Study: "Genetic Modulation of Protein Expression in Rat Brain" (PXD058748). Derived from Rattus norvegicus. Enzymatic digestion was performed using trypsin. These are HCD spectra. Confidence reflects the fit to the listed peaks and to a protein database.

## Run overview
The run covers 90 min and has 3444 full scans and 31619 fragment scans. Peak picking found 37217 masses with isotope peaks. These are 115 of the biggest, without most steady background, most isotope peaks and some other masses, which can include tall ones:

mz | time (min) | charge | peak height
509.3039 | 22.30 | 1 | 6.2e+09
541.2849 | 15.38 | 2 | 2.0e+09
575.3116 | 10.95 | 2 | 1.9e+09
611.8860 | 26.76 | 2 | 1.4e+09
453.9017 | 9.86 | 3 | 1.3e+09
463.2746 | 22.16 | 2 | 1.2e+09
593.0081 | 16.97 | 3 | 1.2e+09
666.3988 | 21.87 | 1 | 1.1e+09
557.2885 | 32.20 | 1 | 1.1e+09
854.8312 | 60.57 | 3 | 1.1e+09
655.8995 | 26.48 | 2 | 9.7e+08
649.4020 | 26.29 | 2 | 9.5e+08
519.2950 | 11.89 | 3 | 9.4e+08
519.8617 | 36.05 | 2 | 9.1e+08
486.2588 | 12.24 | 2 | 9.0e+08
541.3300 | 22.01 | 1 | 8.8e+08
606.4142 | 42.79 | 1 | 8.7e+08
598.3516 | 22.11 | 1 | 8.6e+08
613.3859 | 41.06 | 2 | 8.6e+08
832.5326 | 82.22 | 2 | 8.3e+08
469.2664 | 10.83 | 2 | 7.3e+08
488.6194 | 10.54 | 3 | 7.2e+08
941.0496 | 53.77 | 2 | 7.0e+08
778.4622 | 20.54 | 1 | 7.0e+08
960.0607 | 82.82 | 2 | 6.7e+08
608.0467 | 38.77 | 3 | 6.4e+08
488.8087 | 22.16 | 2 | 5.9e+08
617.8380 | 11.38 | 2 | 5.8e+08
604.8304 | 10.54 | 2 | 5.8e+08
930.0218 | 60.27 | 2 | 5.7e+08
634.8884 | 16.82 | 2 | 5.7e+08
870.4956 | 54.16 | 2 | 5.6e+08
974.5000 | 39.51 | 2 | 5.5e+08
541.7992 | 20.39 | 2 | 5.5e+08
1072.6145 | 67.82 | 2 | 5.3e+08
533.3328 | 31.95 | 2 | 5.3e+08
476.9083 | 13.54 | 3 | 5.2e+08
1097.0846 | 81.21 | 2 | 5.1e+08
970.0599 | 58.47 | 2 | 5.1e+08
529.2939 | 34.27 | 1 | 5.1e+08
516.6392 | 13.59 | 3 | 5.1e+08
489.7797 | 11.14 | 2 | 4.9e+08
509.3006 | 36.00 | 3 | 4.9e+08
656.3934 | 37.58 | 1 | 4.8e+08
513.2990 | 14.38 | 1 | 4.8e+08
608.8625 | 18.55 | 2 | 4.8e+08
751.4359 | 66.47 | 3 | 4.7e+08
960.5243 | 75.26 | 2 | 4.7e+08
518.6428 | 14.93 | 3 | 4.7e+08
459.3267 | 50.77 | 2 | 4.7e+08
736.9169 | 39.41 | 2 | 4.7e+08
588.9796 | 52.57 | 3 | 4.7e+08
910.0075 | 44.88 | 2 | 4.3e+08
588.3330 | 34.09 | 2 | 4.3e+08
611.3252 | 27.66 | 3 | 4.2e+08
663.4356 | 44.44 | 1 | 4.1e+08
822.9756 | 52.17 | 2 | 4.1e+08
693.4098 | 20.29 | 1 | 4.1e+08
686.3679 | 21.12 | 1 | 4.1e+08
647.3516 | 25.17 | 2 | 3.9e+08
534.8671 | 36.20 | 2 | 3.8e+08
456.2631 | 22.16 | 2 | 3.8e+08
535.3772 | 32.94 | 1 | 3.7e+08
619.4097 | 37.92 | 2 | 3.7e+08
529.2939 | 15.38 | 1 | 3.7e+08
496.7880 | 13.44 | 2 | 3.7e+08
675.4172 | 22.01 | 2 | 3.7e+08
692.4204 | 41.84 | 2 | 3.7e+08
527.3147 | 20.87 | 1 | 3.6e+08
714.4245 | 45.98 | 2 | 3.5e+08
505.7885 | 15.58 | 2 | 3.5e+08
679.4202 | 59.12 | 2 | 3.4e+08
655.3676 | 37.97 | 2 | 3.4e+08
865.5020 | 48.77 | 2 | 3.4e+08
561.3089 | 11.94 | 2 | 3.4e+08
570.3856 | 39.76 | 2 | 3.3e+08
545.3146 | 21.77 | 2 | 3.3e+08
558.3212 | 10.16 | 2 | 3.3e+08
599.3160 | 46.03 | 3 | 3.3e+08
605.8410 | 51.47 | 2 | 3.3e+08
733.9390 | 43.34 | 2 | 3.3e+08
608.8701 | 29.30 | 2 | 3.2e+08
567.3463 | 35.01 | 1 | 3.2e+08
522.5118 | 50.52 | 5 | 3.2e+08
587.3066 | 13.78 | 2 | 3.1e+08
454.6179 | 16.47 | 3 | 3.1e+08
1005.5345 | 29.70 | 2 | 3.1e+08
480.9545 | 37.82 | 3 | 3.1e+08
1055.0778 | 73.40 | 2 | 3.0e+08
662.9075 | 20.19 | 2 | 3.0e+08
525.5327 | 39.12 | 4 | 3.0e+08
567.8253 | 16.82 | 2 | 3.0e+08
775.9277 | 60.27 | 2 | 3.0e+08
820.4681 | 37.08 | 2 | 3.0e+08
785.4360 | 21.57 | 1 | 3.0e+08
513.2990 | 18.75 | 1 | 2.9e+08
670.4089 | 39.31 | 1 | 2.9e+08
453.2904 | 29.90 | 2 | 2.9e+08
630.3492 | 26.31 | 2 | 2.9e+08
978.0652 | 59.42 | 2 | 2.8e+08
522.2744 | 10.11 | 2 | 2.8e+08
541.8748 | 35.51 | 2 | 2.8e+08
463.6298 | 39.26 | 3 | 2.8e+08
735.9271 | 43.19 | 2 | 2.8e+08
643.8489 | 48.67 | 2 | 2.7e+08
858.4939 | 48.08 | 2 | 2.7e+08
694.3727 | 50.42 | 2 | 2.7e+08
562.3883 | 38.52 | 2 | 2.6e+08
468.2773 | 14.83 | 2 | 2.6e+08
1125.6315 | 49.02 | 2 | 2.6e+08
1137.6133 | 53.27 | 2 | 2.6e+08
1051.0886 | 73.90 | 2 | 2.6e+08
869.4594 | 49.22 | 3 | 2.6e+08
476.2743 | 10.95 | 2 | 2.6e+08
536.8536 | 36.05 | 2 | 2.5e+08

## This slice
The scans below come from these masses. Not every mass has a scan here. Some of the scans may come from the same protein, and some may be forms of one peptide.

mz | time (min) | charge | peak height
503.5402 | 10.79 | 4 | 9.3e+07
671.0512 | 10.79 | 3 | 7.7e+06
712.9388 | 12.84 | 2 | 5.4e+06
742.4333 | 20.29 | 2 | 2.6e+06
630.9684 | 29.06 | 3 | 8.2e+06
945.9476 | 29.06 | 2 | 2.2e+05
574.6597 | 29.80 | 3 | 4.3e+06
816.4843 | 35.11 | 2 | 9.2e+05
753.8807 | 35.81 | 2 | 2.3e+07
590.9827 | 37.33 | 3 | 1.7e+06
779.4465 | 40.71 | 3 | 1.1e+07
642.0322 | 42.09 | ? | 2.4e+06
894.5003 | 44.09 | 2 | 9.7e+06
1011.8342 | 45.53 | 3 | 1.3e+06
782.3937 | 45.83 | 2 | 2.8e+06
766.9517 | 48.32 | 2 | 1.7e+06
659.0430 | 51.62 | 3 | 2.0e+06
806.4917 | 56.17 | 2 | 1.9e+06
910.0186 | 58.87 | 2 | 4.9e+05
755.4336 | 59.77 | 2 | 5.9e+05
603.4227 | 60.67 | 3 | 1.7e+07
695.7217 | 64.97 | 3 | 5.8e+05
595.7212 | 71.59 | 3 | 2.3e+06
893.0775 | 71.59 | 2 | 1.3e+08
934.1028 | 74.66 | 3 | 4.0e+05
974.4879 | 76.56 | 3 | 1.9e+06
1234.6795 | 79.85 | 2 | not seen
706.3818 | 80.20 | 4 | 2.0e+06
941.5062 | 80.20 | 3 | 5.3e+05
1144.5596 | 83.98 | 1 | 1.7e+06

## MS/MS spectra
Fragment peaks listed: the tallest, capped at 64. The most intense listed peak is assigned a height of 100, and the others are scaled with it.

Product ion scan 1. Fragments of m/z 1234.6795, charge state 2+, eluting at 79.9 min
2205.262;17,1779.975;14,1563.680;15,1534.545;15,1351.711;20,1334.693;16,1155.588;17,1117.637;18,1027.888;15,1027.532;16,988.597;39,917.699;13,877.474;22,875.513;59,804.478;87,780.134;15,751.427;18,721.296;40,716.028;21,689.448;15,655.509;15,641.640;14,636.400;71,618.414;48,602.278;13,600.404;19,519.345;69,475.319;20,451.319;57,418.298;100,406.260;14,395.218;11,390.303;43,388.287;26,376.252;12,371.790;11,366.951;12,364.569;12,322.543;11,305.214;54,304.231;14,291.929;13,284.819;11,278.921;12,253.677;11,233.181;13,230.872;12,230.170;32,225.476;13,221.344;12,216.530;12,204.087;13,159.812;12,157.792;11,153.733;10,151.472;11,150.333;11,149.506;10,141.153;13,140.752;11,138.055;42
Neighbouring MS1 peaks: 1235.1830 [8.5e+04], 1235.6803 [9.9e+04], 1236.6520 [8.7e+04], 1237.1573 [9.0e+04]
Fragment annotation: 305.214 -> tag ion, 390.303 -> a1+, 418.298 -> b1+, 451.319 -> y1+, 519.345 -> b2+, 600.404 -> b3-H2O+, 618.414 -> b3+, 636.400 -> y3+, 689.448 -> b4+, 751.427 -> y4+, 804.478 -> b5+, 875.513 -> b6+, 988.597 -> b7+, 1027.532 -> y6+, 1117.637 -> b8+, 1155.588 -> y7+, 1334.693 -> y9-NH3+, 1351.711 -> y9+
Proposed sequence: [TMTpro]-LTVADALEPVQFEDGQK[TMTpro]
Probability correct: 0.99
Could also be: nothing close
Protein: cAMP-dependent protein kinase type I-alpha regulatory subunit (Prkar1a, P09456)

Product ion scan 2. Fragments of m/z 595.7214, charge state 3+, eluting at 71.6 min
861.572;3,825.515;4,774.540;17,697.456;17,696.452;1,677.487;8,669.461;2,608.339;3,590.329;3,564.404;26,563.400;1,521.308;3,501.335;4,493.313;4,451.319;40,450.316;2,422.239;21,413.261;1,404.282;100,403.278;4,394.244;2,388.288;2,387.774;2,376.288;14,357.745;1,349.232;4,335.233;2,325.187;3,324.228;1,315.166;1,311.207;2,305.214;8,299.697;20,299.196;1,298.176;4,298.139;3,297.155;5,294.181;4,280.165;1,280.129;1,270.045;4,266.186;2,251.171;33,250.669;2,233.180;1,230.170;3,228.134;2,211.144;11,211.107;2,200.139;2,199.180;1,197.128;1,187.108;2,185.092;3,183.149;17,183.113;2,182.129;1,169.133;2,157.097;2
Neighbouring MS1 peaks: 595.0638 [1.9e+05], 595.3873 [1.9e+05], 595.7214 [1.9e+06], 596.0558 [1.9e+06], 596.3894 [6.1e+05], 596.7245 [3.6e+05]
Fragment annotation: 157.097 -> int SP-CO, 169.133 -> int PV-CO, 183.149 -> int PL-CO, 185.092 -> int SP, 187.108 -> int VS, 197.128 -> int PV, 200.139 -> int VQ-CO, 211.144 -> int PL, 228.134 -> int VQ, 280.165 -> int SPL-H2O, 294.181 -> int PPV, 297.155 -> int QVS-H2O, 298.176 -> int SPL, 305.214 -> tag ion, 315.166 -> int QVS, 324.228 -> int PLI, 325.187 -> int PVQ, 376.288 -> a1+, 387.774 -> y4++, 404.282 -> b1+, 422.239 -> int PPVQ, 451.319 -> y1+, 501.335 -> b2+, 521.308 -> int PPVQV, 564.404 -> y2+, 608.339 -> int PPVQVS, 669.461 -> a4+, 677.487 -> y3+, 697.456 -> b4+, 774.540 -> y4+, 825.515 -> b5+, 861.572 -> y5+
Proposed sequence: [TMTpro]-VPPVQVSPLIK[TMTpro]
Probability correct: 0.99
Could also be: nothing close
Protein: ATP synthase F(0) complex subunit e, mitochondrial (Atp5me, P29419)

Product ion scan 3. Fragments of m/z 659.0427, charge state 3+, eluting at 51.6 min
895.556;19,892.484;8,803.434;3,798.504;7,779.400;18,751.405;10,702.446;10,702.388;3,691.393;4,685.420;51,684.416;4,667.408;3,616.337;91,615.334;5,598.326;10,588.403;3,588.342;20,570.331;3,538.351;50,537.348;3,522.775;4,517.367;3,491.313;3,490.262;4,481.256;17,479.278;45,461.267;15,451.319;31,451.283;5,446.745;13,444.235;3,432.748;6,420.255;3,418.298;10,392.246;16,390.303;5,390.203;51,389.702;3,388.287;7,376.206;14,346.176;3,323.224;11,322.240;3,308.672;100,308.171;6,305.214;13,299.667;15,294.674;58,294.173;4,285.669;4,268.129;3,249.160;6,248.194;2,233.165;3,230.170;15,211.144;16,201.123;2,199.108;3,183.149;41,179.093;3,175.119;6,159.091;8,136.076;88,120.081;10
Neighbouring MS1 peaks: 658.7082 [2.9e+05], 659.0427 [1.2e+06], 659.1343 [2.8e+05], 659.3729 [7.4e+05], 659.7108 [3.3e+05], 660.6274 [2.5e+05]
Fragment annotation: 120.081 -> immonium F, 136.076 -> immonium Y, 183.149 -> int PI-CO, 199.108 -> int TP, 201.123 -> int LS, 211.144 -> int PI, 299.667 -> b3-H2O++, 305.214 -> tag ion, 308.672 -> b3++, 390.203 -> b4++, 392.246 -> b1+, 446.745 -> b5++, 451.283 -> a2+, 451.319 -> y1+, 461.267 -> b2-H2O+, 479.278 -> b2+, 481.256 -> b6-H2O++, 490.262 -> b6++, 538.351 -> y2+, 588.342 -> a3+, 598.326 -> b3-H2O+, 616.337 -> b3+, 667.408 -> y3-H2O+, 685.420 -> y3+, 751.405 -> a4+, 779.400 -> b4+, 798.504 -> y4+, 892.484 -> b5+, 895.556 -> y5+
Proposed sequence: [TMTpro]-SSHYLSTPIFSK[TMTpro]
Probability correct: 0.99
Could also be: nothing close
Protein: RCG29047, isoform CRA_a (rCG_29047, A6HUX2)

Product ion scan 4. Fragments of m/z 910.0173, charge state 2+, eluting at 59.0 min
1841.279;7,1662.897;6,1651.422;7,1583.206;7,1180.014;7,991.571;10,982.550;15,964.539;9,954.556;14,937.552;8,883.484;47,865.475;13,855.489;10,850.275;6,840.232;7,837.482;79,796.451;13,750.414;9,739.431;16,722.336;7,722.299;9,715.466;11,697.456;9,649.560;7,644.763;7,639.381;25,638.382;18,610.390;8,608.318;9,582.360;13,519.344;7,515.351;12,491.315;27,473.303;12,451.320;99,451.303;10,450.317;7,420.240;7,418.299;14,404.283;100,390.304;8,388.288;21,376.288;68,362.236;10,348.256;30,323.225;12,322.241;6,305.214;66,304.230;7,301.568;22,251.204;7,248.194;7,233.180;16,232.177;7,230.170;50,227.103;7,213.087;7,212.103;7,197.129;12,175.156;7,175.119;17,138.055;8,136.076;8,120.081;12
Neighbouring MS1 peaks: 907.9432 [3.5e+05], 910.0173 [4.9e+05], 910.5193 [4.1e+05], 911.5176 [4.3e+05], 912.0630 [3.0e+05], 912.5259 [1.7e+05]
Fragment annotation: 120.081 -> immonium F, 197.129 -> int VP, 305.214 -> tag ion, 376.288 -> a1+, 404.283 -> b1+, 451.320 -> y1+, 473.303 -> b2-H2O+, 491.315 -> b2+, 582.360 -> y2+, 610.390 -> a3+, 638.382 -> b3+, 639.381 -> y3+, 739.431 -> b4+, 796.451 -> b5+, 837.482 -> y5+, 855.489 -> a6+, 865.475 -> b6-H2O+, 883.484 -> b6+, 954.556 -> a7+, 964.539 -> b7-H2O+, 982.550 -> b7+
Proposed sequence: [TMTpro]-VSFTGSVPTGMK[TMTpro]
Probability correct: 0.99
Could also be: nothing close
Protein: 4-trimethylaminobutyraldehyde dehydrogenase (Aldh9a1, Q9JLJ3)

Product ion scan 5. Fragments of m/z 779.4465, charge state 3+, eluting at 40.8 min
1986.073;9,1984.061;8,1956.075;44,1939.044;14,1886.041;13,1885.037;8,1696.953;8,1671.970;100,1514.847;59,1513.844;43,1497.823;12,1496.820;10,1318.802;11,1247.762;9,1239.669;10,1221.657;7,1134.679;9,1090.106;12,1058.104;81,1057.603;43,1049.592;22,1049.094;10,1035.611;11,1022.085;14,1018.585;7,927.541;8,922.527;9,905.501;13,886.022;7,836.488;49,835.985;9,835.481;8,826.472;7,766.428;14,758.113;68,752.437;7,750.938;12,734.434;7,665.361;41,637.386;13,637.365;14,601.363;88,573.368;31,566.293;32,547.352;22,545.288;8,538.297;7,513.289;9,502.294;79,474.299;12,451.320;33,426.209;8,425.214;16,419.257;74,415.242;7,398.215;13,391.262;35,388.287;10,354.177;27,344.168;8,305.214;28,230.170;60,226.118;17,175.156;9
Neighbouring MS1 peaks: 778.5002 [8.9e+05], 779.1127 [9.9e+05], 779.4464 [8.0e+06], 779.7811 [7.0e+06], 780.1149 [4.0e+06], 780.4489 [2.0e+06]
Fragment annotation: 305.214 -> tag ion, 354.177 -> int PQQ, 391.262 -> a1+, 419.257 -> b1+, 425.214 -> int PQQA, 451.320 -> y1+, 502.294 -> b2-CH4SO+, 538.297 -> a2+, 566.293 -> b2+, 601.363 -> b3-CH4SO+, 637.365 -> a3+, 637.386 -> y3+, 665.361 -> b3+, 758.113 -> p-CH4SO+++, 766.428 -> y4+, 826.472 -> b5-CH4SO+, 836.488 -> y12++, 886.022 -> y13++, 905.501 -> y5-NH3+, 922.527 -> y5+, 1018.585 -> y6-NH3+, 1035.611 -> y6+, 1134.679 -> y7+, 1247.762 -> y8+, 1318.802 -> y9+, 1671.970 -> y12+
Proposed sequence: [TMTpro]-NM[Oxidation]VPQQALVIREGEK[TMTpro]
Probability correct: 0.99
Could also be: nothing close
Protein: Sodium/potassium-transporting ATPase subunit alpha-3 (Atp1a3, P06687) (or a close relative)

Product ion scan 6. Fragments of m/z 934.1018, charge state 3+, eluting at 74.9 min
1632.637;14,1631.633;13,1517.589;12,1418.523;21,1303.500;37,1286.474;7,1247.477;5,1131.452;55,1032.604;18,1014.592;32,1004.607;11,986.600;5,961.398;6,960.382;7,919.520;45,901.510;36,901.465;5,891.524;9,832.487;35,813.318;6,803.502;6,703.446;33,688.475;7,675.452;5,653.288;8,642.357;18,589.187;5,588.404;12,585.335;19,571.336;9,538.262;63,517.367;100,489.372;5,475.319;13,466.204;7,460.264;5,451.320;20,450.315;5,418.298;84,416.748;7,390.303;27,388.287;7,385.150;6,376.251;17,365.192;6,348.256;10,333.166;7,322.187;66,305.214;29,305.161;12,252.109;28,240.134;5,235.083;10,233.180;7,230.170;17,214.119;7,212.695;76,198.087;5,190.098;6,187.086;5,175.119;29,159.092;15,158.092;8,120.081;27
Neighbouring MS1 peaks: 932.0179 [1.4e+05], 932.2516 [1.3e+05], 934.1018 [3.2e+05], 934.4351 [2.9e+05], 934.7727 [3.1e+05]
Fragment annotation: 120.081 -> immonium F, 158.092 -> y1-NH3+, 159.092 -> immonium W, 175.119 -> y1+, 214.119 -> int NV, 252.109 -> int HN, 305.161 -> y2-NH3+, 305.214 -> tag ion, 322.187 -> y2+, 365.192 -> int LHN, 390.303 -> a1+, 418.298 -> b1+, 466.204 -> int HNVD, 489.372 -> a2+, 517.367 -> b2+, 538.262 -> y4+, 585.335 -> b7++, 642.357 -> b8++, 653.288 -> y5+, 675.452 -> a3+, 703.446 -> b3+, 813.318 -> y6+, 832.487 -> b4+, 891.524 -> a5+, 901.510 -> b5-H2O+, 919.520 -> b5+, 960.382 -> y7+, 1004.607 -> a6+, 1014.592 -> b6-H2O+, 1032.604 -> b6+, 1131.452 -> y9+, 1286.474 -> y11-NH3+, 1303.500 -> y11+, 1418.523 -> y12+, 1517.589 -> y13+, 1631.633 -> y14+, 1632.637 -> y14+ 13C
Proposed sequence: [TMTpro]-IVWESLHNVDGDGNFC[Carbamidomethyl]DSEFR
Probability correct: 0.99
Could also be: nothing close
Protein: Ubiquitin carboxyl-terminal hydrolase (Mindy2, A0ABK0M6W4)

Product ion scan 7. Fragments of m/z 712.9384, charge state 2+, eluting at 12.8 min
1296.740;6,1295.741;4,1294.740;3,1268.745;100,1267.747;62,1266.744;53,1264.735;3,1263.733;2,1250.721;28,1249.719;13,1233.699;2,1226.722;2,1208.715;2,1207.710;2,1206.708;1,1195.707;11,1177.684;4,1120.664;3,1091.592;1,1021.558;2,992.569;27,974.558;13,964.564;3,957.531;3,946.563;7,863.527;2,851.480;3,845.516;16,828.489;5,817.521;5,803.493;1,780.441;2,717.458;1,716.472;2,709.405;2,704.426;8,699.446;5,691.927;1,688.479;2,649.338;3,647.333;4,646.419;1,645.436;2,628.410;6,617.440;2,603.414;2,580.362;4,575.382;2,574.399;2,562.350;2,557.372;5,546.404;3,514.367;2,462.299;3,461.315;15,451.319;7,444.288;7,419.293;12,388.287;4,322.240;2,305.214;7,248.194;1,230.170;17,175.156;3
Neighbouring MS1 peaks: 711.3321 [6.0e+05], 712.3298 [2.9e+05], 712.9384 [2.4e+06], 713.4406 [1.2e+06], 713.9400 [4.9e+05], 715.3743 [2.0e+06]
Fragment annotation: 305.214 -> tag ion, 451.319 -> y1+, 461.315 -> b1+, 546.404 -> a2+, 557.372 -> b2-NH3+, 562.350 -> y2-H2O+, 574.399 -> b2+, 580.362 -> y2+, 617.440 -> a3+, 628.410 -> b3-NH3+, 645.436 -> b3+, 688.479 -> a4+, 699.446 -> b4-NH3+, 704.426 -> p-NH3++, 709.405 -> y3+, 716.472 -> b4+, 780.441 -> y4+, 817.521 -> a5+, 828.489 -> b5-NH3+, 845.516 -> b5+, 851.480 -> y5+, 946.563 -> a6+, 957.531 -> b6-NH3+, 964.564 -> y6+, 974.558 -> b6+
Proposed sequence: [TMTpro]-RIAAEEK[TMTpro]
Probability correct: 0.50
Could also be: [TMTpro]-RLAAEEK[TMTpro], 0.50
Protein: ATP synthase F(0) complex subunit e, mitochondrial (Atp5me, P29419) (or a close relative)

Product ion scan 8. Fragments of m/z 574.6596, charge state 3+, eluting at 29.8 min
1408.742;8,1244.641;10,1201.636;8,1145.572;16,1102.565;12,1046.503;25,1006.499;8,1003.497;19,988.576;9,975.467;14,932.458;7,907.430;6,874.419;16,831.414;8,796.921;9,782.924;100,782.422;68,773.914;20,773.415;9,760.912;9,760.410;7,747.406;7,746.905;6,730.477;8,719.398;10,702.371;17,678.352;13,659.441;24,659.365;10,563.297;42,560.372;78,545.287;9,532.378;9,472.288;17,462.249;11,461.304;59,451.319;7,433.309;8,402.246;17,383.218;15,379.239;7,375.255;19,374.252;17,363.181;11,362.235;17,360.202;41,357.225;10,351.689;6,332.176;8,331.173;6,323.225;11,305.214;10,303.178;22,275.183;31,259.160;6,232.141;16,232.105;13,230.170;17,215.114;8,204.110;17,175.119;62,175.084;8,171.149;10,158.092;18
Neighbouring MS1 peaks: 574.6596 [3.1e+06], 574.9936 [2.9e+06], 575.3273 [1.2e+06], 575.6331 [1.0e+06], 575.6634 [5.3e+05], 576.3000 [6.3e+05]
Fragment annotation: 158.092 -> y1-NH3+, 175.119 -> y1+, 215.114 -> y2-NH3+, 232.141 -> y2+, 305.214 -> tag ion, 351.689 -> y6-NH3++, 357.225 -> int RTV, 360.202 -> y6++, 362.235 -> b1+, 363.181 -> y3+, 433.309 -> a2+, 461.304 -> b2+, 462.249 -> y4+, 532.378 -> a3+, 545.287 -> y5-H2O+, 560.372 -> b3+, 563.297 -> y5+, 659.441 -> b4+, 702.371 -> y6-NH3+, 719.398 -> y6+, 730.477 -> b5+, 874.419 -> y8-NH3+, 975.467 -> y9-NH3+, 1046.503 -> y10-NH3+, 1145.572 -> y11-NH3+, 1244.641 -> y12-NH3+
Proposed sequence: [TMTpro]-GVVVATGDRTVMGR
Probability correct: 0.99
Could also be: nothing close
Protein: Sodium/potassium-transporting ATPase subunit alpha-3 (Atp1a3, P06687)

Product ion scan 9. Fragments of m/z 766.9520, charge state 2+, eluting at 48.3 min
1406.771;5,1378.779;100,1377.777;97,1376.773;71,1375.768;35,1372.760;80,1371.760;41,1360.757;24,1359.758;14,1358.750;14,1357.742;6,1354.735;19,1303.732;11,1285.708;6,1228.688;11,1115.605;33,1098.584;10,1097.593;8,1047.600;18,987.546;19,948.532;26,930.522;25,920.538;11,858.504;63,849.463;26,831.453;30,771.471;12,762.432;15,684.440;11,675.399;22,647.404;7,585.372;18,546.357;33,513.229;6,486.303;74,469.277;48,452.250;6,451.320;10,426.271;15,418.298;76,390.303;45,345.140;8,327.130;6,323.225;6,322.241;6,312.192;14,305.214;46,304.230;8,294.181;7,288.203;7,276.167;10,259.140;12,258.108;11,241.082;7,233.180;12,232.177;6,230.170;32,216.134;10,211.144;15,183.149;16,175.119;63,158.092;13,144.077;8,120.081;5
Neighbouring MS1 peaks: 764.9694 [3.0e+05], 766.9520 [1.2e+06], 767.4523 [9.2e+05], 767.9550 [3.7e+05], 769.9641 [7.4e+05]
Fragment annotation: 158.092 -> y1-NH3+, 175.119 -> y1+, 183.149 -> int PL-CO, 211.144 -> int PL, 258.108 -> int QE, 259.140 -> y2-NH3+, 276.167 -> y2+, 294.181 -> int PLT-H2O, 305.214 -> tag ion, 312.192 -> int PLT, 327.130 -> int QES-H2O, 345.140 -> int QES, 390.303 -> a1+, 418.298 -> b1+, 469.277 -> y4-NH3+, 486.303 -> y4+, 546.357 -> b2+, 585.372 -> y5+, 647.404 -> a3+, 675.399 -> b3+, 684.440 -> y6+, 762.432 -> b4+, 771.471 -> y7+, 831.453 -> b5-H2O+, 849.463 -> b5+, 858.504 -> y8+, 920.538 -> a6+, 930.522 -> b6-H2O+, 948.532 -> b6+, 987.546 -> y9+, 1047.600 -> b7+, 1097.593 -> y10-H2O+, 1098.584 -> y10-NH3+, 1115.605 -> y10+
Proposed sequence: [TMTpro]-LQESSVVPLTR
Probability correct: 0.99
Could also be: nothing close
Protein: 8-oxo-dGDP phosphatase NUDT18 (Nudt18, Q641Y7)

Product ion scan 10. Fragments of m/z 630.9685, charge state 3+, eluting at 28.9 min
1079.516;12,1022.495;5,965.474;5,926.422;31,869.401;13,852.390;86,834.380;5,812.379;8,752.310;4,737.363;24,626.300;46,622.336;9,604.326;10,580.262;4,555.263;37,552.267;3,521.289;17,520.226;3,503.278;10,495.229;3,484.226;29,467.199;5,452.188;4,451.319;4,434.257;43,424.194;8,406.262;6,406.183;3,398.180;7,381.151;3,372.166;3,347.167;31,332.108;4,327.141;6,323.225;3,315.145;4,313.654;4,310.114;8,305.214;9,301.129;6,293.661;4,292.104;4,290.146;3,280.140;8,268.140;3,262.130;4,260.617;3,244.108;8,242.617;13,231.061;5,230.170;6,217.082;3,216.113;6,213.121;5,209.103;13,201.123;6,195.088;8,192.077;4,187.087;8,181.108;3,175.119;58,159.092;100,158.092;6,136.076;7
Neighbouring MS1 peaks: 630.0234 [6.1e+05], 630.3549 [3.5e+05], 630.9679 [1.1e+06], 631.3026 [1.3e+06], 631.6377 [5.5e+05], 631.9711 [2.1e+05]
Fragment annotation: 158.092 -> y1-NH3+, 159.092 -> immonium W, 175.119 -> y1+, 181.108 -> int AH-CO, 195.088 -> int HG, 209.103 -> int AH, 216.113 -> int GW-CO, 217.082 -> int TD, 231.061 -> int DD, 242.617 -> y4++, 244.108 -> int GW, 280.140 -> int AAH, 290.146 -> y2+, 301.129 -> int GGW, 305.214 -> tag ion, 310.114 -> int HGD, 313.654 -> y6++, 315.145 -> int GWA, 332.108 -> int TDD, 347.167 -> y3+, 372.166 -> int GGWA, 381.151 -> int AHGD, 398.180 -> y7-NH3++, 406.262 -> a1+, 434.257 -> b1+, 467.199 -> y4-NH3+, 484.226 -> y4+, 503.278 -> b2-H2O+, 521.289 -> b2+, 555.263 -> y5+, 604.326 -> b3-H2O+, 622.336 -> b3+, 626.300 -> y6+, 737.363 -> b4+, 812.379 -> y7+, 834.380 -> b5-H2O+, 852.390 -> b5+, 869.401 -> y8+, 926.422 -> y9+, 965.474 -> b6+, 1022.495 -> b7+, 1079.516 -> b8+
Proposed sequence: [TMTpro]-ESTDDLGGWAAHGDR
Probability correct: 0.99
Could also be: nothing close
Protein: Reticulon-3 (Rtn3, Q6RJR6)

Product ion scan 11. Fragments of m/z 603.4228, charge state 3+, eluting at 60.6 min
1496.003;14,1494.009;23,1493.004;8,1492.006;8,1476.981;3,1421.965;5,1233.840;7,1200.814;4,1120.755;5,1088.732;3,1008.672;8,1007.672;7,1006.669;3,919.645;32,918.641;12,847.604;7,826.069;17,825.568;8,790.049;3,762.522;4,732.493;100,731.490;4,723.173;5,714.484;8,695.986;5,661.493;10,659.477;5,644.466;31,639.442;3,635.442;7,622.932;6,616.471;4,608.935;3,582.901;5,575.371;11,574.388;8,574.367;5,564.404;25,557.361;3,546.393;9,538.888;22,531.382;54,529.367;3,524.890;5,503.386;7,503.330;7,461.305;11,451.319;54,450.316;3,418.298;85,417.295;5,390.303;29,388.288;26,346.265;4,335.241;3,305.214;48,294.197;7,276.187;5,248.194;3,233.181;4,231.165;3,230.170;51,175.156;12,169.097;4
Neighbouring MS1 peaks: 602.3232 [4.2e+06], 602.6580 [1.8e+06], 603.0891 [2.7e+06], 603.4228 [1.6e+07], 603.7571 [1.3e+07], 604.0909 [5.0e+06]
Fragment annotation: 169.097 -> int PA, 305.214 -> tag ion, 390.303 -> a1+, 418.298 -> b1+, 451.319 -> y1+, 503.386 -> a2+, 531.382 -> b2+, 538.888 -> b4++, 546.393 -> y2-H2O+, 564.404 -> y2+, 574.388 -> y5-NH3++, 582.901 -> y5++, 616.471 -> a3+, 622.932 -> b6++, 635.442 -> y3+, 639.442 -> y6++, 644.466 -> b3+, 659.477 -> int ILK[TMTpro], 695.986 -> y7++, 714.484 -> y4-H2O+, 732.493 -> y4+
Proposed sequence: [TMTpro]-LILK[TMTpro]PAIK[TMTpro]
Probability correct: 0.99
Could also be: nothing close
Protein: Microtubule-associated protein 2 (Map2, P15146)

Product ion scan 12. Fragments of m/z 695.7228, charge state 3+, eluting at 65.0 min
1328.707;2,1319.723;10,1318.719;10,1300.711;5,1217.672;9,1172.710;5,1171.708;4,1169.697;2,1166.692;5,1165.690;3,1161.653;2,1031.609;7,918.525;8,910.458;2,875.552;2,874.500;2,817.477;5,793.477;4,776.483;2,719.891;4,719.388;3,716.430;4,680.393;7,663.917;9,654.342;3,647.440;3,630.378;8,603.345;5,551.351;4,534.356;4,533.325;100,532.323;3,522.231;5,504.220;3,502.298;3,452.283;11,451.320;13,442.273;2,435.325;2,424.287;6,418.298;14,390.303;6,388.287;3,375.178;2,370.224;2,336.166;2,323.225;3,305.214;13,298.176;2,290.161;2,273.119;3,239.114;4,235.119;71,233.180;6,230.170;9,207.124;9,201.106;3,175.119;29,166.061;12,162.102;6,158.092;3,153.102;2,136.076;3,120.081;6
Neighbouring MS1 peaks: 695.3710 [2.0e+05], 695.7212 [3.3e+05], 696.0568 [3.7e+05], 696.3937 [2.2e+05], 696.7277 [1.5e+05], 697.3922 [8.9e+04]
Fragment annotation: 158.092 -> y1-NH3+, 175.119 -> y1+, 207.124 -> int PH-CO, 235.119 -> int PH, 239.114 -> int HT, 273.119 -> y2-NH3+, 305.214 -> tag ion, 336.166 -> int PHT, 390.303 -> a1+, 418.298 -> b1+, 502.298 -> y4+, 522.231 -> int PHTGE, 533.325 -> b2+, 603.345 -> y5+, 630.378 -> b3+, 716.430 -> y6+, 719.388 -> y13-H2O++, 719.891 -> y13-H2O++ 13C, 817.477 -> y7+, 918.525 -> y8+, 1031.609 -> y9+, 1217.672 -> y11+, 1300.711 -> y12-H2O+, 1318.719 -> y12+, 1319.723 -> y12+ 13C
Proposed sequence: [TMTpro]-LDPHTGELTTLTVLDR
Probability correct: 0.99
Could also be: nothing close
Protein: Protocadherin Fat 2 (Fat2, O88277)

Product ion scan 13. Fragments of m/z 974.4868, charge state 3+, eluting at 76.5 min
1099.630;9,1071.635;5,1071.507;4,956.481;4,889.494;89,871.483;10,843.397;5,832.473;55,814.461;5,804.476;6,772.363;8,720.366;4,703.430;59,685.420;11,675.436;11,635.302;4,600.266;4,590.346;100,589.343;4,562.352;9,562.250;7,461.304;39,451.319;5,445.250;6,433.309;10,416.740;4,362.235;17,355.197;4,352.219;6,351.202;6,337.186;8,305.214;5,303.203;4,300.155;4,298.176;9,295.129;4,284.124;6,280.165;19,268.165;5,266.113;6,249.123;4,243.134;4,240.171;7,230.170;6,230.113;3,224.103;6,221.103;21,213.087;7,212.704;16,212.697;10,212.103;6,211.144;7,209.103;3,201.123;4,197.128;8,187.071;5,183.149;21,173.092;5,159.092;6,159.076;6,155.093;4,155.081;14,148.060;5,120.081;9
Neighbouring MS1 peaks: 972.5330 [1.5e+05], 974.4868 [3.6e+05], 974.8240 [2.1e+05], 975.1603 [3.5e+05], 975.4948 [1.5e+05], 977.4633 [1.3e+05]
Fragment annotation: 120.081 -> immonium F, 148.060 -> y1+, 155.081 -> int GP, 159.076 -> int SA, 159.092 -> immonium W, 183.149 -> int PL-CO, 187.071 -> int EG, 201.123 -> int LS, 209.103 -> int AH, 211.144 -> int PL, 212.103 -> int QT-H2O, 230.113 -> int QT, 243.134 -> int EI, 266.113 -> int EGP-H2O, 268.165 -> int GPL, 280.165 -> int PLS-H2O, 284.124 -> int EGP, 295.129 -> y2+, 298.176 -> int PLS, 300.155 -> int IEG, 305.214 -> tag ion, 355.197 -> int GPLS, 362.235 -> b1+, 433.309 -> a2+, 461.304 -> b2+, 562.352 -> a3+, 590.346 -> b3+, 635.302 -> y6-CH4SO+, 675.436 -> a4+, 685.420 -> b4-H2O+, 703.430 -> b4+, 772.363 -> y7-CH4SO+, 804.476 -> a5+, 814.461 -> b5-H2O+, 832.473 -> b5+, 843.397 -> y8-CH4SO+, 871.483 -> b6-H2O+, 889.494 -> b6+, 956.481 -> y9-CH4SO+, 1071.507 -> y10-CH4SO+, 1071.635 -> a8+, 1099.630 -> b8+
Proposed sequence: [TMTpro]-GVEIEGPLSAQTNWDIAHM[Oxidation]ISGFE
Probability correct: 0.90
Could also be: nothing close
Protein: Proteasome subunit beta type-4 (Psmb4, G3V8U9)

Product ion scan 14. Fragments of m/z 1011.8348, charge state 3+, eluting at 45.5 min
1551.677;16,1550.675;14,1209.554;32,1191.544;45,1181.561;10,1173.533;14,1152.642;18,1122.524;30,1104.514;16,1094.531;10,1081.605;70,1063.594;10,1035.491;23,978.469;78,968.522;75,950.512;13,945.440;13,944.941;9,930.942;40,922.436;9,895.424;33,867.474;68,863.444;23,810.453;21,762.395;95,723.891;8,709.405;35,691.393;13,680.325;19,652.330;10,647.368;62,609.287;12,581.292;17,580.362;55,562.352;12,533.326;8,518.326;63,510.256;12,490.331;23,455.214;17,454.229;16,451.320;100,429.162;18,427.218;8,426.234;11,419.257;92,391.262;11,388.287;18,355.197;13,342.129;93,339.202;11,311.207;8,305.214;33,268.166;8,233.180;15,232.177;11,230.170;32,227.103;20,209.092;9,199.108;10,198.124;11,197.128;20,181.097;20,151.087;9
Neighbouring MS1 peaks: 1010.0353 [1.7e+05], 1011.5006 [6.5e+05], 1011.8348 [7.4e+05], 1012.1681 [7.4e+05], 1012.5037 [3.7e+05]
Fragment annotation: 199.108 -> int PE-CO, 209.092 -> int PE-H2O, 227.103 -> int PE, 305.214 -> tag ion, 342.129 -> int PED, 391.262 -> a1+, 419.257 -> b1+, 429.162 -> int SPED, 451.320 -> y1+, 455.214 -> int PEDL, 490.331 -> a2+, 518.326 -> b2+, 562.352 -> y2-H2O+, 580.362 -> y2+, 647.368 -> b3+, 691.393 -> y3-H2O+, 709.405 -> y3+, 762.395 -> b4+, 810.453 -> y4+, 863.444 -> b5+, 867.474 -> y5+, 950.512 -> y6-H2O+, 968.522 -> y6+, 978.469 -> b6+, 1035.491 -> b7+, 1063.594 -> y7-H2O+, 1081.605 -> y7+, 1094.531 -> a8+, 1104.514 -> b8-H2O+, 1122.524 -> b8+, 1152.642 -> y8+, 1181.561 -> a9+, 1191.544 -> b9-H2O+, 1209.554 -> b9+, 1550.675 -> b12+, 1551.677 -> b12+ 13C
Proposed sequence: [TMTpro]-NVEDTDGSSPEDLM[Oxidation]AALTGTEEK[TMTpro]
Probability correct: 0.90
Could also be: nothing close
Protein: Reticulon-3 (Rtn3, Q6RJR6)

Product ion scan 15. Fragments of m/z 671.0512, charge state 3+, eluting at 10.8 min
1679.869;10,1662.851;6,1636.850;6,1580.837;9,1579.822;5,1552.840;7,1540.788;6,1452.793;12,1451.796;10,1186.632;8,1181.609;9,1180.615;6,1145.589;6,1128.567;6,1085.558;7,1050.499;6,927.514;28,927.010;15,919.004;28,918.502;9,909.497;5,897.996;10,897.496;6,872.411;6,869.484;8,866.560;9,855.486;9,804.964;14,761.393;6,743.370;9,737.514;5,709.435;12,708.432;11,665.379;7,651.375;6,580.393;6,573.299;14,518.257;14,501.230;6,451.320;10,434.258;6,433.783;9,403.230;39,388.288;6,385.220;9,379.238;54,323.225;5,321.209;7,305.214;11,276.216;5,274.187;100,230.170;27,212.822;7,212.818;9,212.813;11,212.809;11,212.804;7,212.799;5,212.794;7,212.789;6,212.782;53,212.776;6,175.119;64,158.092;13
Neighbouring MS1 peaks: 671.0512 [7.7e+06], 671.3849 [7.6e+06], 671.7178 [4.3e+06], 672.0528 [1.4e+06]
Fragment annotation: 158.092 -> y1-NH3+, 175.119 -> y1+, 274.187 -> y2+, 305.214 -> tag ion, 385.220 -> y3-H2O+, 403.230 -> y3+, 433.783 -> b2++, 501.230 -> y4-NH3+, 518.257 -> y4+, 573.299 -> y10++, 665.379 -> p-NH3+++, 737.514 -> b1+, 761.393 -> y6+, 804.964 -> b9++, 866.560 -> b2+, 869.484 -> b10++, 1128.567 -> y10-NH3+, 1145.589 -> y10+
Proposed sequence: [TMTpro]-K[TMTpro]EPSTVSRDEVR
Probability correct: 0.99
Could also be: nothing close
Protein: Microtubule-associated protein 2 (Map2, P15146)

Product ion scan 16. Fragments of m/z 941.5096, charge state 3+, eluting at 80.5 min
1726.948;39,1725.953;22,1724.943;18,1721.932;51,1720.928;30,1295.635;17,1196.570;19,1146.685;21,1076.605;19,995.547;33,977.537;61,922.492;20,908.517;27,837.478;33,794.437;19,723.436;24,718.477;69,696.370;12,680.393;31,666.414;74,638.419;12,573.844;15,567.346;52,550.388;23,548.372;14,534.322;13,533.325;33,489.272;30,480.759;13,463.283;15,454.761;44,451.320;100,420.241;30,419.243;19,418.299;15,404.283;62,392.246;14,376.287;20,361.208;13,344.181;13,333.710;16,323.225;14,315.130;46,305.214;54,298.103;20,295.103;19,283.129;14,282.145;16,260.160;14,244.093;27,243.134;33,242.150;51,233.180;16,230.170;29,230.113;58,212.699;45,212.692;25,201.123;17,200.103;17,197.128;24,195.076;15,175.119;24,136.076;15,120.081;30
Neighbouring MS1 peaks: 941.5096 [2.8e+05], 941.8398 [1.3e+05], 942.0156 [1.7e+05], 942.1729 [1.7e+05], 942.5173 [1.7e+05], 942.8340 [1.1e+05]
Fragment annotation: 120.081 -> immonium F, 282.145 -> int PPS, 305.214 -> tag ion, 392.246 -> a1+, 420.241 -> b1+, 451.320 -> y1+, 533.325 -> b2+, 550.388 -> y2+, 573.844 -> y8++, 680.393 -> b3+, 718.477 -> y4+, 794.437 -> b4+, 922.492 -> b5+, 1146.685 -> y8+, 1196.570 -> b7+, 1295.635 -> b8+
Proposed sequence: [TMTpro]-DLFNQC[Carbamidomethyl]NVPFHPPSFPAVK[TMTpro]
Probability correct: 0.90
Could also be: nothing close
Protein: MKI67 FHA domain-interacting nucleolar phosphoprotein (Nifk, Q5RJM0)

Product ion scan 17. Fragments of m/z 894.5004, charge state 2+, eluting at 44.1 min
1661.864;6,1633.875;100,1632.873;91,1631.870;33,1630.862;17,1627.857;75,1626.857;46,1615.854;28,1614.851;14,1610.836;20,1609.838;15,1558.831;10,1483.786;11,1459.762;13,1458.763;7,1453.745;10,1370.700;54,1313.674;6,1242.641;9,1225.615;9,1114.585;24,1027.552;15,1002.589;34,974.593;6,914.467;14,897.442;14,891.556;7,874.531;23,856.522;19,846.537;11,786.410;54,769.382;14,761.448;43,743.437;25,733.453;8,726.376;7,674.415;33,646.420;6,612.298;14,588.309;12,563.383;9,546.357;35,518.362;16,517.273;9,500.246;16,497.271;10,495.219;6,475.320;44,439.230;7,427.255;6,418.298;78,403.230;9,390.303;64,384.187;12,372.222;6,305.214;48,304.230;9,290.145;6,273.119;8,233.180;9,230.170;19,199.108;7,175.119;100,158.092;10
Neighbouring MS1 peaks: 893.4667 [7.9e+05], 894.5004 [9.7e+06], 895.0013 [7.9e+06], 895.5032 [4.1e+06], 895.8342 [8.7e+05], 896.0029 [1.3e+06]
Fragment annotation: 158.092 -> y1-NH3+, 175.119 -> y1+, 199.108 -> int PT, 273.119 -> y2-NH3+, 290.145 -> y2+, 305.214 -> tag ion, 384.187 -> int PTAN, 390.303 -> a1+, 403.230 -> y3+, 418.298 -> b1+, 475.320 -> b2+, 497.271 -> int PTANL, 500.246 -> y4-NH3+, 517.273 -> y4+, 518.362 -> a3+, 546.357 -> b3+, 588.309 -> y5+, 612.298 -> int PTANLD, 646.420 -> a4+, 674.415 -> b4+, 733.453 -> a5+, 743.437 -> b5-H2O+, 761.448 -> b5+, 769.382 -> y7-NH3+, 786.410 -> y7+, 846.537 -> a6+, 856.522 -> b6-H2O+, 874.531 -> b6+, 897.442 -> y8-NH3+, 914.467 -> y8+, 974.593 -> a7+, 1002.589 -> b7+, 1027.552 -> y9+, 1114.585 -> y10+, 1225.615 -> y11-NH3+, 1242.641 -> y11+, 1313.674 -> y12+, 1370.700 -> y13+
Proposed sequence: [TMTpro]-LGAQSIQPTANLDR
Probability correct: 0.99
Could also be: nothing close
Protein: Protein-tyrosine kinase 2-beta (Ptk2b, P70600)

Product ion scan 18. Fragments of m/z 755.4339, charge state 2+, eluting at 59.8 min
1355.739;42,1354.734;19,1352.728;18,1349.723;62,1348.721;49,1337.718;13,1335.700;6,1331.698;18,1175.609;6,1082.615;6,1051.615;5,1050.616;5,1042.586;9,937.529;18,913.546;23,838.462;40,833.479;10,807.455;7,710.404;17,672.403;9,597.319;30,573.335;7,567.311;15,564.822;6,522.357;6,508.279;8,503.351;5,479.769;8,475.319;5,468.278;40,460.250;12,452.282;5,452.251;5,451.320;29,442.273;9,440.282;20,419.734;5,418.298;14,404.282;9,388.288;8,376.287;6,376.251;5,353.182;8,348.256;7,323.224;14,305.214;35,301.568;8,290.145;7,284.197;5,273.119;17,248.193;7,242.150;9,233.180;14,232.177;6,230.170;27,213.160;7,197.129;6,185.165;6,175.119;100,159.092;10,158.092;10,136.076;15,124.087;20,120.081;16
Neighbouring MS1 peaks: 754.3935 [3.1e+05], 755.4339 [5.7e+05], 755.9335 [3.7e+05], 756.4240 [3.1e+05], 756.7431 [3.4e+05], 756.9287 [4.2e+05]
Fragment annotation: 136.076 -> immonium Y, 158.092 -> y1-NH3+, 175.119 -> y1+, 273.119 -> y2-NH3+, 284.197 -> int VLA, 290.145 -> y2+, 305.214 -> tag ion, 440.282 -> a1+, 460.250 -> y4+, 468.278 -> b1+, 573.335 -> y5+, 597.319 -> b2+, 672.403 -> y6+, 710.404 -> b3+, 838.462 -> b4+, 913.546 -> y8+, 937.529 -> b5+, 1042.586 -> y9+, 1050.616 -> b6+, 1051.615 -> b6+ 13C
Proposed sequence: [TMTpro]-YELQVLAVDR
Probability correct: 0.99
Could also be: nothing close
Protein: Protocadherin Fat 2 (Fat2, O88277)

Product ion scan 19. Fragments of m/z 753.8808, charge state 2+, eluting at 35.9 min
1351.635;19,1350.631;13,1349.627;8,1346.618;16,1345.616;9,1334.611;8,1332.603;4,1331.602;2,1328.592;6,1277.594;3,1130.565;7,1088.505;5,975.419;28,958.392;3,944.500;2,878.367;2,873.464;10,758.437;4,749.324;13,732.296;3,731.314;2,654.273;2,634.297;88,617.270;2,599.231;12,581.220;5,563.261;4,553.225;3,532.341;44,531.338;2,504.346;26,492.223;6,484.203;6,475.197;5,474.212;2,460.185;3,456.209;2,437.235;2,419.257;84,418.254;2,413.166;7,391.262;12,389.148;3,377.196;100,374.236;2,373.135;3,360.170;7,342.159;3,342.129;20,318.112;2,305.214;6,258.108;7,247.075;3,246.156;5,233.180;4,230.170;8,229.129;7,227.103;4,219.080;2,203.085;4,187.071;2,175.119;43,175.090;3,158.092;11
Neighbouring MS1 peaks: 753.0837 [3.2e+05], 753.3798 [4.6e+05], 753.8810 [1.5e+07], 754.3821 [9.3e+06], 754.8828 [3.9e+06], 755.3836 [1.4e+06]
Fragment annotation: 158.092 -> y1-NH3+, 175.090 -> int MA-CO, 175.119 -> y1+, 187.071 -> int DA, 203.085 -> int MA, 219.080 -> int DM-CO, 227.103 -> int PE, 229.129 -> y2-NH3+, 246.156 -> y2+, 247.075 -> int DM, 258.108 -> int DAA, 305.214 -> tag ion, 318.112 -> int ADM, 342.129 -> int PED, 360.170 -> y3-NH3+, 373.135 -> int DAAD, 377.196 -> y3+, 389.148 -> int AADM, 391.262 -> a1+, 413.166 -> int PEDA, 419.257 -> b1+, 474.212 -> y4-H2O+, 475.197 -> y4-NH3+, 484.203 -> int PEDAA, 492.223 -> y4+, 504.346 -> a2+, 532.341 -> b2+, 563.261 -> y5+, 599.231 -> int PEDAAD, 617.270 -> y6-NH3+, 634.297 -> y6+, 731.314 -> y7-H2O+, 732.296 -> y7-NH3+, 749.324 -> y7+, 758.437 -> b4+, 873.464 -> b5+, 878.367 -> y8+, 944.500 -> b6+, 958.392 -> y9-NH3+, 975.419 -> y9+, 1088.505 -> y10+, 1130.565 -> b8+
Proposed sequence: [TMTpro]-NIPEDAADMAR
Probability correct: 0.99
Could also be: nothing close
Protein: Bifunctional purine biosynthesis protein ATIC (Atic, O35567)

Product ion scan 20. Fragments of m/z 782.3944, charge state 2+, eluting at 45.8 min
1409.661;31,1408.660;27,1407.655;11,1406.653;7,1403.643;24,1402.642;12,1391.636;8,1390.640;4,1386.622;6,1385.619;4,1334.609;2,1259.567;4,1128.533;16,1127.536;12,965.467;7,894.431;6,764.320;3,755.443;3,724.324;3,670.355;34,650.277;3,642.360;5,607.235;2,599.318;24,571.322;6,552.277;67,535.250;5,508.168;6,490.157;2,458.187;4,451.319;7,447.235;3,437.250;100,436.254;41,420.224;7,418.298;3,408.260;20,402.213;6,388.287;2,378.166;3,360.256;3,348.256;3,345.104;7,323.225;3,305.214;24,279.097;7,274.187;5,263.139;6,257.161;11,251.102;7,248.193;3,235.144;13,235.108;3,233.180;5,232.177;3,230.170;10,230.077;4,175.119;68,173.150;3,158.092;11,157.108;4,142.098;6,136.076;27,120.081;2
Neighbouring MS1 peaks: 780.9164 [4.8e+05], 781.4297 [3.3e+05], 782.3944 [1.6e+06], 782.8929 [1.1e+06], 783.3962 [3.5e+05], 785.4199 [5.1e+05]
Fragment annotation: 136.076 -> immonium Y, 157.108 -> y1-H2O+, 158.092 -> y1-NH3+, 175.119 -> y1+, 230.077 -> int GGD, 235.108 -> int YA, 235.144 -> int YV-CO, 251.102 -> int DY-CO, 257.161 -> y2-NH3+, 263.139 -> int YV, 274.187 -> y2+, 279.097 -> int DY, 305.214 -> tag ion, 345.104 -> int GGDD, 378.166 -> int DYV, 408.260 -> a1+, 420.224 -> y3-NH3+, 436.254 -> b1+, 437.250 -> y3+, 535.250 -> y4-NH3+, 552.277 -> y4+, 571.322 -> a2+, 599.318 -> b2+, 642.360 -> a3+, 650.277 -> y5-NH3+, 670.355 -> b3+, 724.324 -> y6+, 764.320 -> y7-NH3+, 894.431 -> y8+, 965.467 -> y9+, 1127.536 -> b8+, 1128.533 -> y10+
Proposed sequence: [TMTpro]-MYAIGGDDYVR
Probability correct: 0.99
Could also be: nothing close
Protein: Prenylcysteine oxidase 1 (Pcyox1, Q99ML5)

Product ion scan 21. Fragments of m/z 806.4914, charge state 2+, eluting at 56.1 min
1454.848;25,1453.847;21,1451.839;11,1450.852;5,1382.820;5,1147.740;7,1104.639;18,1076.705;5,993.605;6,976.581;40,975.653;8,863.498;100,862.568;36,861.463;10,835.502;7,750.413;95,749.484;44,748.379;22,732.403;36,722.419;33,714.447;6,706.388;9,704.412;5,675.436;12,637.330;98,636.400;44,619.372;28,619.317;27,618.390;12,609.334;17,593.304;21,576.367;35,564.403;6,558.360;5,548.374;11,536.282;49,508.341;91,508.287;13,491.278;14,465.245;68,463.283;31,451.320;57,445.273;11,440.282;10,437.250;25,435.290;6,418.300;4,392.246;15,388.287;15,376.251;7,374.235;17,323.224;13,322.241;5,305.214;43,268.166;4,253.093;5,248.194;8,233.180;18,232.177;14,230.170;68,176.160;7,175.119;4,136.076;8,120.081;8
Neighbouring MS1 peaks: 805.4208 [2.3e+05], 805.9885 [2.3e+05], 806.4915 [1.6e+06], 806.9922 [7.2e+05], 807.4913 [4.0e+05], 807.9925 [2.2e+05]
Fragment annotation: 305.214 -> tag ion, 437.250 -> a1+, 451.320 -> y1+, 465.245 -> b1+, 508.287 -> a2+, 508.341 -> y2+, 536.282 -> b2+, 609.334 -> a3+, 618.390 -> y3-H2O+, 619.317 -> b3-H2O+, 619.372 -> y3-NH3+, 636.400 -> y3+, 637.330 -> b3+, 722.419 -> a4+, 732.403 -> b4-H2O+, 749.484 -> y4+, 750.413 -> b4+, 835.502 -> a5+, 862.568 -> y5+, 863.498 -> b5+, 975.653 -> y6+, 976.581 -> b6+, 1076.705 -> y7+, 1104.639 -> b7+, 1147.740 -> y8+
Proposed sequence: [TMTpro]-C[Carbamidomethyl]ATILLQGK[TMTpro]
Probability correct: 0.99
Could also be: nothing close
Protein: Sodium/potassium-transporting ATPase subunit alpha-3 (Atp1a3, P06687)

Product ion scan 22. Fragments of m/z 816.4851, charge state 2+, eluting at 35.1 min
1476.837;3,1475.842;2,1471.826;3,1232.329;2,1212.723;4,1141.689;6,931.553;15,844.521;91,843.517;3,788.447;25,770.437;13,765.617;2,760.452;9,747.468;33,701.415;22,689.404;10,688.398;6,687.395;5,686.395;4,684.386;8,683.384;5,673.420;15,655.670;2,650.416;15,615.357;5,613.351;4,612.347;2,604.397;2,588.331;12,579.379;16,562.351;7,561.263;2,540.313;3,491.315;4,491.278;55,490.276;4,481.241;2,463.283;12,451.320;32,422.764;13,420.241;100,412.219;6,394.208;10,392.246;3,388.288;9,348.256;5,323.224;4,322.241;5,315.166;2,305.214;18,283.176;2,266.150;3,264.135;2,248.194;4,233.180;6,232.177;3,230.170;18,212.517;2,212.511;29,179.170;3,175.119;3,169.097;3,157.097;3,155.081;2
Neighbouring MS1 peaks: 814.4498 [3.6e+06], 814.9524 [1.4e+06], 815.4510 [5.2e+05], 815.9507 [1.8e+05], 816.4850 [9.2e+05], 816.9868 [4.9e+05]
Fragment annotation: 169.097 -> int AP, 266.150 -> int PPA, 305.214 -> tag ion, 392.246 -> a1+, 394.208 -> int PPAQ, 420.241 -> b1+, 422.764 -> y5++, 451.320 -> y1+, 463.283 -> a2+, 491.278 -> b2+, 562.351 -> y2-NH3+, 579.379 -> y2+, 588.331 -> b3+, 650.416 -> y3+, 673.420 -> a4+, 701.415 -> b4+, 747.468 -> y4+, 760.452 -> a5+, 770.437 -> b5-H2O+, 788.447 -> b5+, 844.521 -> y5+, 931.553 -> y6+, 1141.689 -> y8+, 1212.723 -> y9+
Proposed sequence: [TMTpro]-DAPLSPPAQK[TMTpro]
Probability correct: 0.99
Could also be: nothing close
Protein: Rho GTPase activating protein 25 (Arhgap25, A0A8I6A5M6)

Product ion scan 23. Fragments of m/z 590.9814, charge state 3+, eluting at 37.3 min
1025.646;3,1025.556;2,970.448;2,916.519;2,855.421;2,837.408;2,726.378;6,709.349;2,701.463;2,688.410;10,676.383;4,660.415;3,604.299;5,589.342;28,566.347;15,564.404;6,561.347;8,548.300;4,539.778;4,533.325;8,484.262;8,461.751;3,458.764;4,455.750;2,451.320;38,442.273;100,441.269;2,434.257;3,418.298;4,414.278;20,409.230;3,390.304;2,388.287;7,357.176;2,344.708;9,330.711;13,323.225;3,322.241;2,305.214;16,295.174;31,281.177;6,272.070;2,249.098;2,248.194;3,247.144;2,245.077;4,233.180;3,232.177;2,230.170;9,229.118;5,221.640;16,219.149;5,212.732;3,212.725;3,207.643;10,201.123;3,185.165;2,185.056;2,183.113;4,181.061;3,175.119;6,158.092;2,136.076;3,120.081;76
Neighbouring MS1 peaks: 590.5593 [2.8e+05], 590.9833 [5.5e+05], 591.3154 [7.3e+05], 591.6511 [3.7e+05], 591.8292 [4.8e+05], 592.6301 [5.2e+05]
Fragment annotation: 120.081 -> immonium F, 201.123 -> int LD-CO, 219.149 -> int FV-CO, 221.640 -> b1++, 229.118 -> int LD, 245.077 -> int DE, 247.144 -> int FV, 295.174 -> b2++, 305.214 -> tag ion, 344.708 -> b3++, 414.278 -> a1+, 442.273 -> b1+, 451.320 -> y1+, 458.764 -> b5++, 561.347 -> a2+, 566.347 -> y2+, 589.342 -> b2+, 660.415 -> a3+, 688.410 -> b3+, 709.349 -> y3-NH3+, 726.378 -> y3+, 837.408 -> y4-H2O+, 855.421 -> y4+, 916.519 -> b5+, 970.448 -> y5+
Proposed sequence: [TMTpro]-HFVLDEC[Carbamidomethyl]DK[TMTpro]
Probability correct: 0.99
Could also be: nothing close
Protein: ATP-dependent RNA helicase DDX39A (Ddx39a, Q5U216)

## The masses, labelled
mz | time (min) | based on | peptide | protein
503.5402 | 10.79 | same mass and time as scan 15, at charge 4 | [TMTpro]-K[TMTpro]EPSTVSRDEVR | Map2
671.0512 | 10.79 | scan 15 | [TMTpro]-K[TMTpro]EPSTVSRDEVR | Map2
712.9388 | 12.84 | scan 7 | [TMTpro]-RIAAEEK[TMTpro] (I or L uncertain) | Atp5me (or a close relative)
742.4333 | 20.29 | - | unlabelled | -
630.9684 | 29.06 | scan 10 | [TMTpro]-ESTDDLGGWAAHGDR | Rtn3
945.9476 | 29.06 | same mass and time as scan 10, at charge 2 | [TMTpro]-ESTDDLGGWAAHGDR | Rtn3
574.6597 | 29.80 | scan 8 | [TMTpro]-GVVVATGDRTVMGR | Atp1a3
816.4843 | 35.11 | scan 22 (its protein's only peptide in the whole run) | [TMTpro]-DAPLSPPAQK[TMTpro] | Arhgap25 (rests on one peptide)
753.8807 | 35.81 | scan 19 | [TMTpro]-NIPEDAADMAR | Atic
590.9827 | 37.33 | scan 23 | [TMTpro]-HFVLDEC[Carbamidomethyl]DK[TMTpro] | Ddx39a
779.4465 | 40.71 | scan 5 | [TMTpro]-NM[Oxidation]VPQQALVIREGEK[TMTpro] | Atp1a3 (or a close relative)
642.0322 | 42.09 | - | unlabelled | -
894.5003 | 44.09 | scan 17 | [TMTpro]-LGAQSIQPTANLDR | Ptk2b
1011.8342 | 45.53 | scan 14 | [TMTpro]-NVEDTDGSSPEDLM[Oxidation]AALTGTEEK[TMTpro] | Rtn3
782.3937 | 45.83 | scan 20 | [TMTpro]-MYAIGGDDYVR | Pcyox1
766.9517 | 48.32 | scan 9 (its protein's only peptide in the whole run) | [TMTpro]-LQESSVVPLTR | Nudt18 (rests on one peptide)
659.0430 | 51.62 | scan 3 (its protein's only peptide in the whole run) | [TMTpro]-SSHYLSTPIFSK[TMTpro] | RCG29047, isoform CRA_a (A6HUX2) (rests on one peptide)
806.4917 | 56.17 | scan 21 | [TMTpro]-C[Carbamidomethyl]ATILLQGK[TMTpro] | Atp1a3
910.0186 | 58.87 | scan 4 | [TMTpro]-VSFTGSVPTGMK[TMTpro] | Aldh9a1
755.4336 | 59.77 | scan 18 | [TMTpro]-YELQVLAVDR | Fat2
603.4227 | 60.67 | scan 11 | [TMTpro]-LILK[TMTpro]PAIK[TMTpro] | Map2
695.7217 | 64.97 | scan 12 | [TMTpro]-LDPHTGELTTLTVLDR | Fat2
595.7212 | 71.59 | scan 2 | [TMTpro]-VPPVQVSPLIK[TMTpro] | Atp5me
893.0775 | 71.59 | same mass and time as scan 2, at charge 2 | [TMTpro]-VPPVQVSPLIK[TMTpro] | Atp5me
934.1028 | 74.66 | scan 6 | [TMTpro]-IVWESLHNVDGDGNFC[Carbamidomethyl]DSEFR | Mindy2
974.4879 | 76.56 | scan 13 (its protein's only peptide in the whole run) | [TMTpro]-GVEIEGPLSAQTNWDIAHM[Oxidation]ISGFE | Psmb4 (rests on one peptide)
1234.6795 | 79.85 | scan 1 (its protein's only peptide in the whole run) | [TMTpro]-LTVADALEPVQFEDGQK[TMTpro] | Prkar1a (rests on one peptide)
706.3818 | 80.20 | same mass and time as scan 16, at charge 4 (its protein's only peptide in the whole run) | [TMTpro]-DLFNQC[Carbamidomethyl]NVPFHPPSFPAVK[TMTpro] | Nifk (rests on one peptide)
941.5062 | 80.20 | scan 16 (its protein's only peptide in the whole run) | [TMTpro]-DLFNQC[Carbamidomethyl]NVPFHPPSFPAVK[TMTpro] | Nifk (rests on one peptide)
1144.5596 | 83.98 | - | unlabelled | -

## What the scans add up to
- Scans 2 and 7: 2 peptides of ATP synthase F(0) complex subunit e, mitochondrial (Atp5me, P29419). These scans cover residues 2-12 and 42-48 of its 71 residues. 1 of the peptides could also come from a close relative.
- Scans 5, 8 and 21: 3 peptides of Sodium/potassium-transporting ATPase subunit alpha-3 (Atp1a3, P06687). These scans cover residues 153-167, 246-259 and 508-516 of its 1013 residues. 1 of the peptides could also come from a close relative.
- Scans 10 and 14: 2 peptides of Reticulon-3 (Rtn3, Q6RJR6). These scans cover residues 233-247 and 568-590 of its 940 residues.
- Scans 11 and 15: 2 peptides of Microtubule-associated protein 2 (Map2, P15146). These scans cover residues 1455-1466 and 1492-1499 of its 1861 residues.
- Scans 12 and 18: 2 peptides of Protocadherin Fat 2 (Fat2, O88277). These scans cover residues 217-226 and 3062-3077 of its 4351 residues.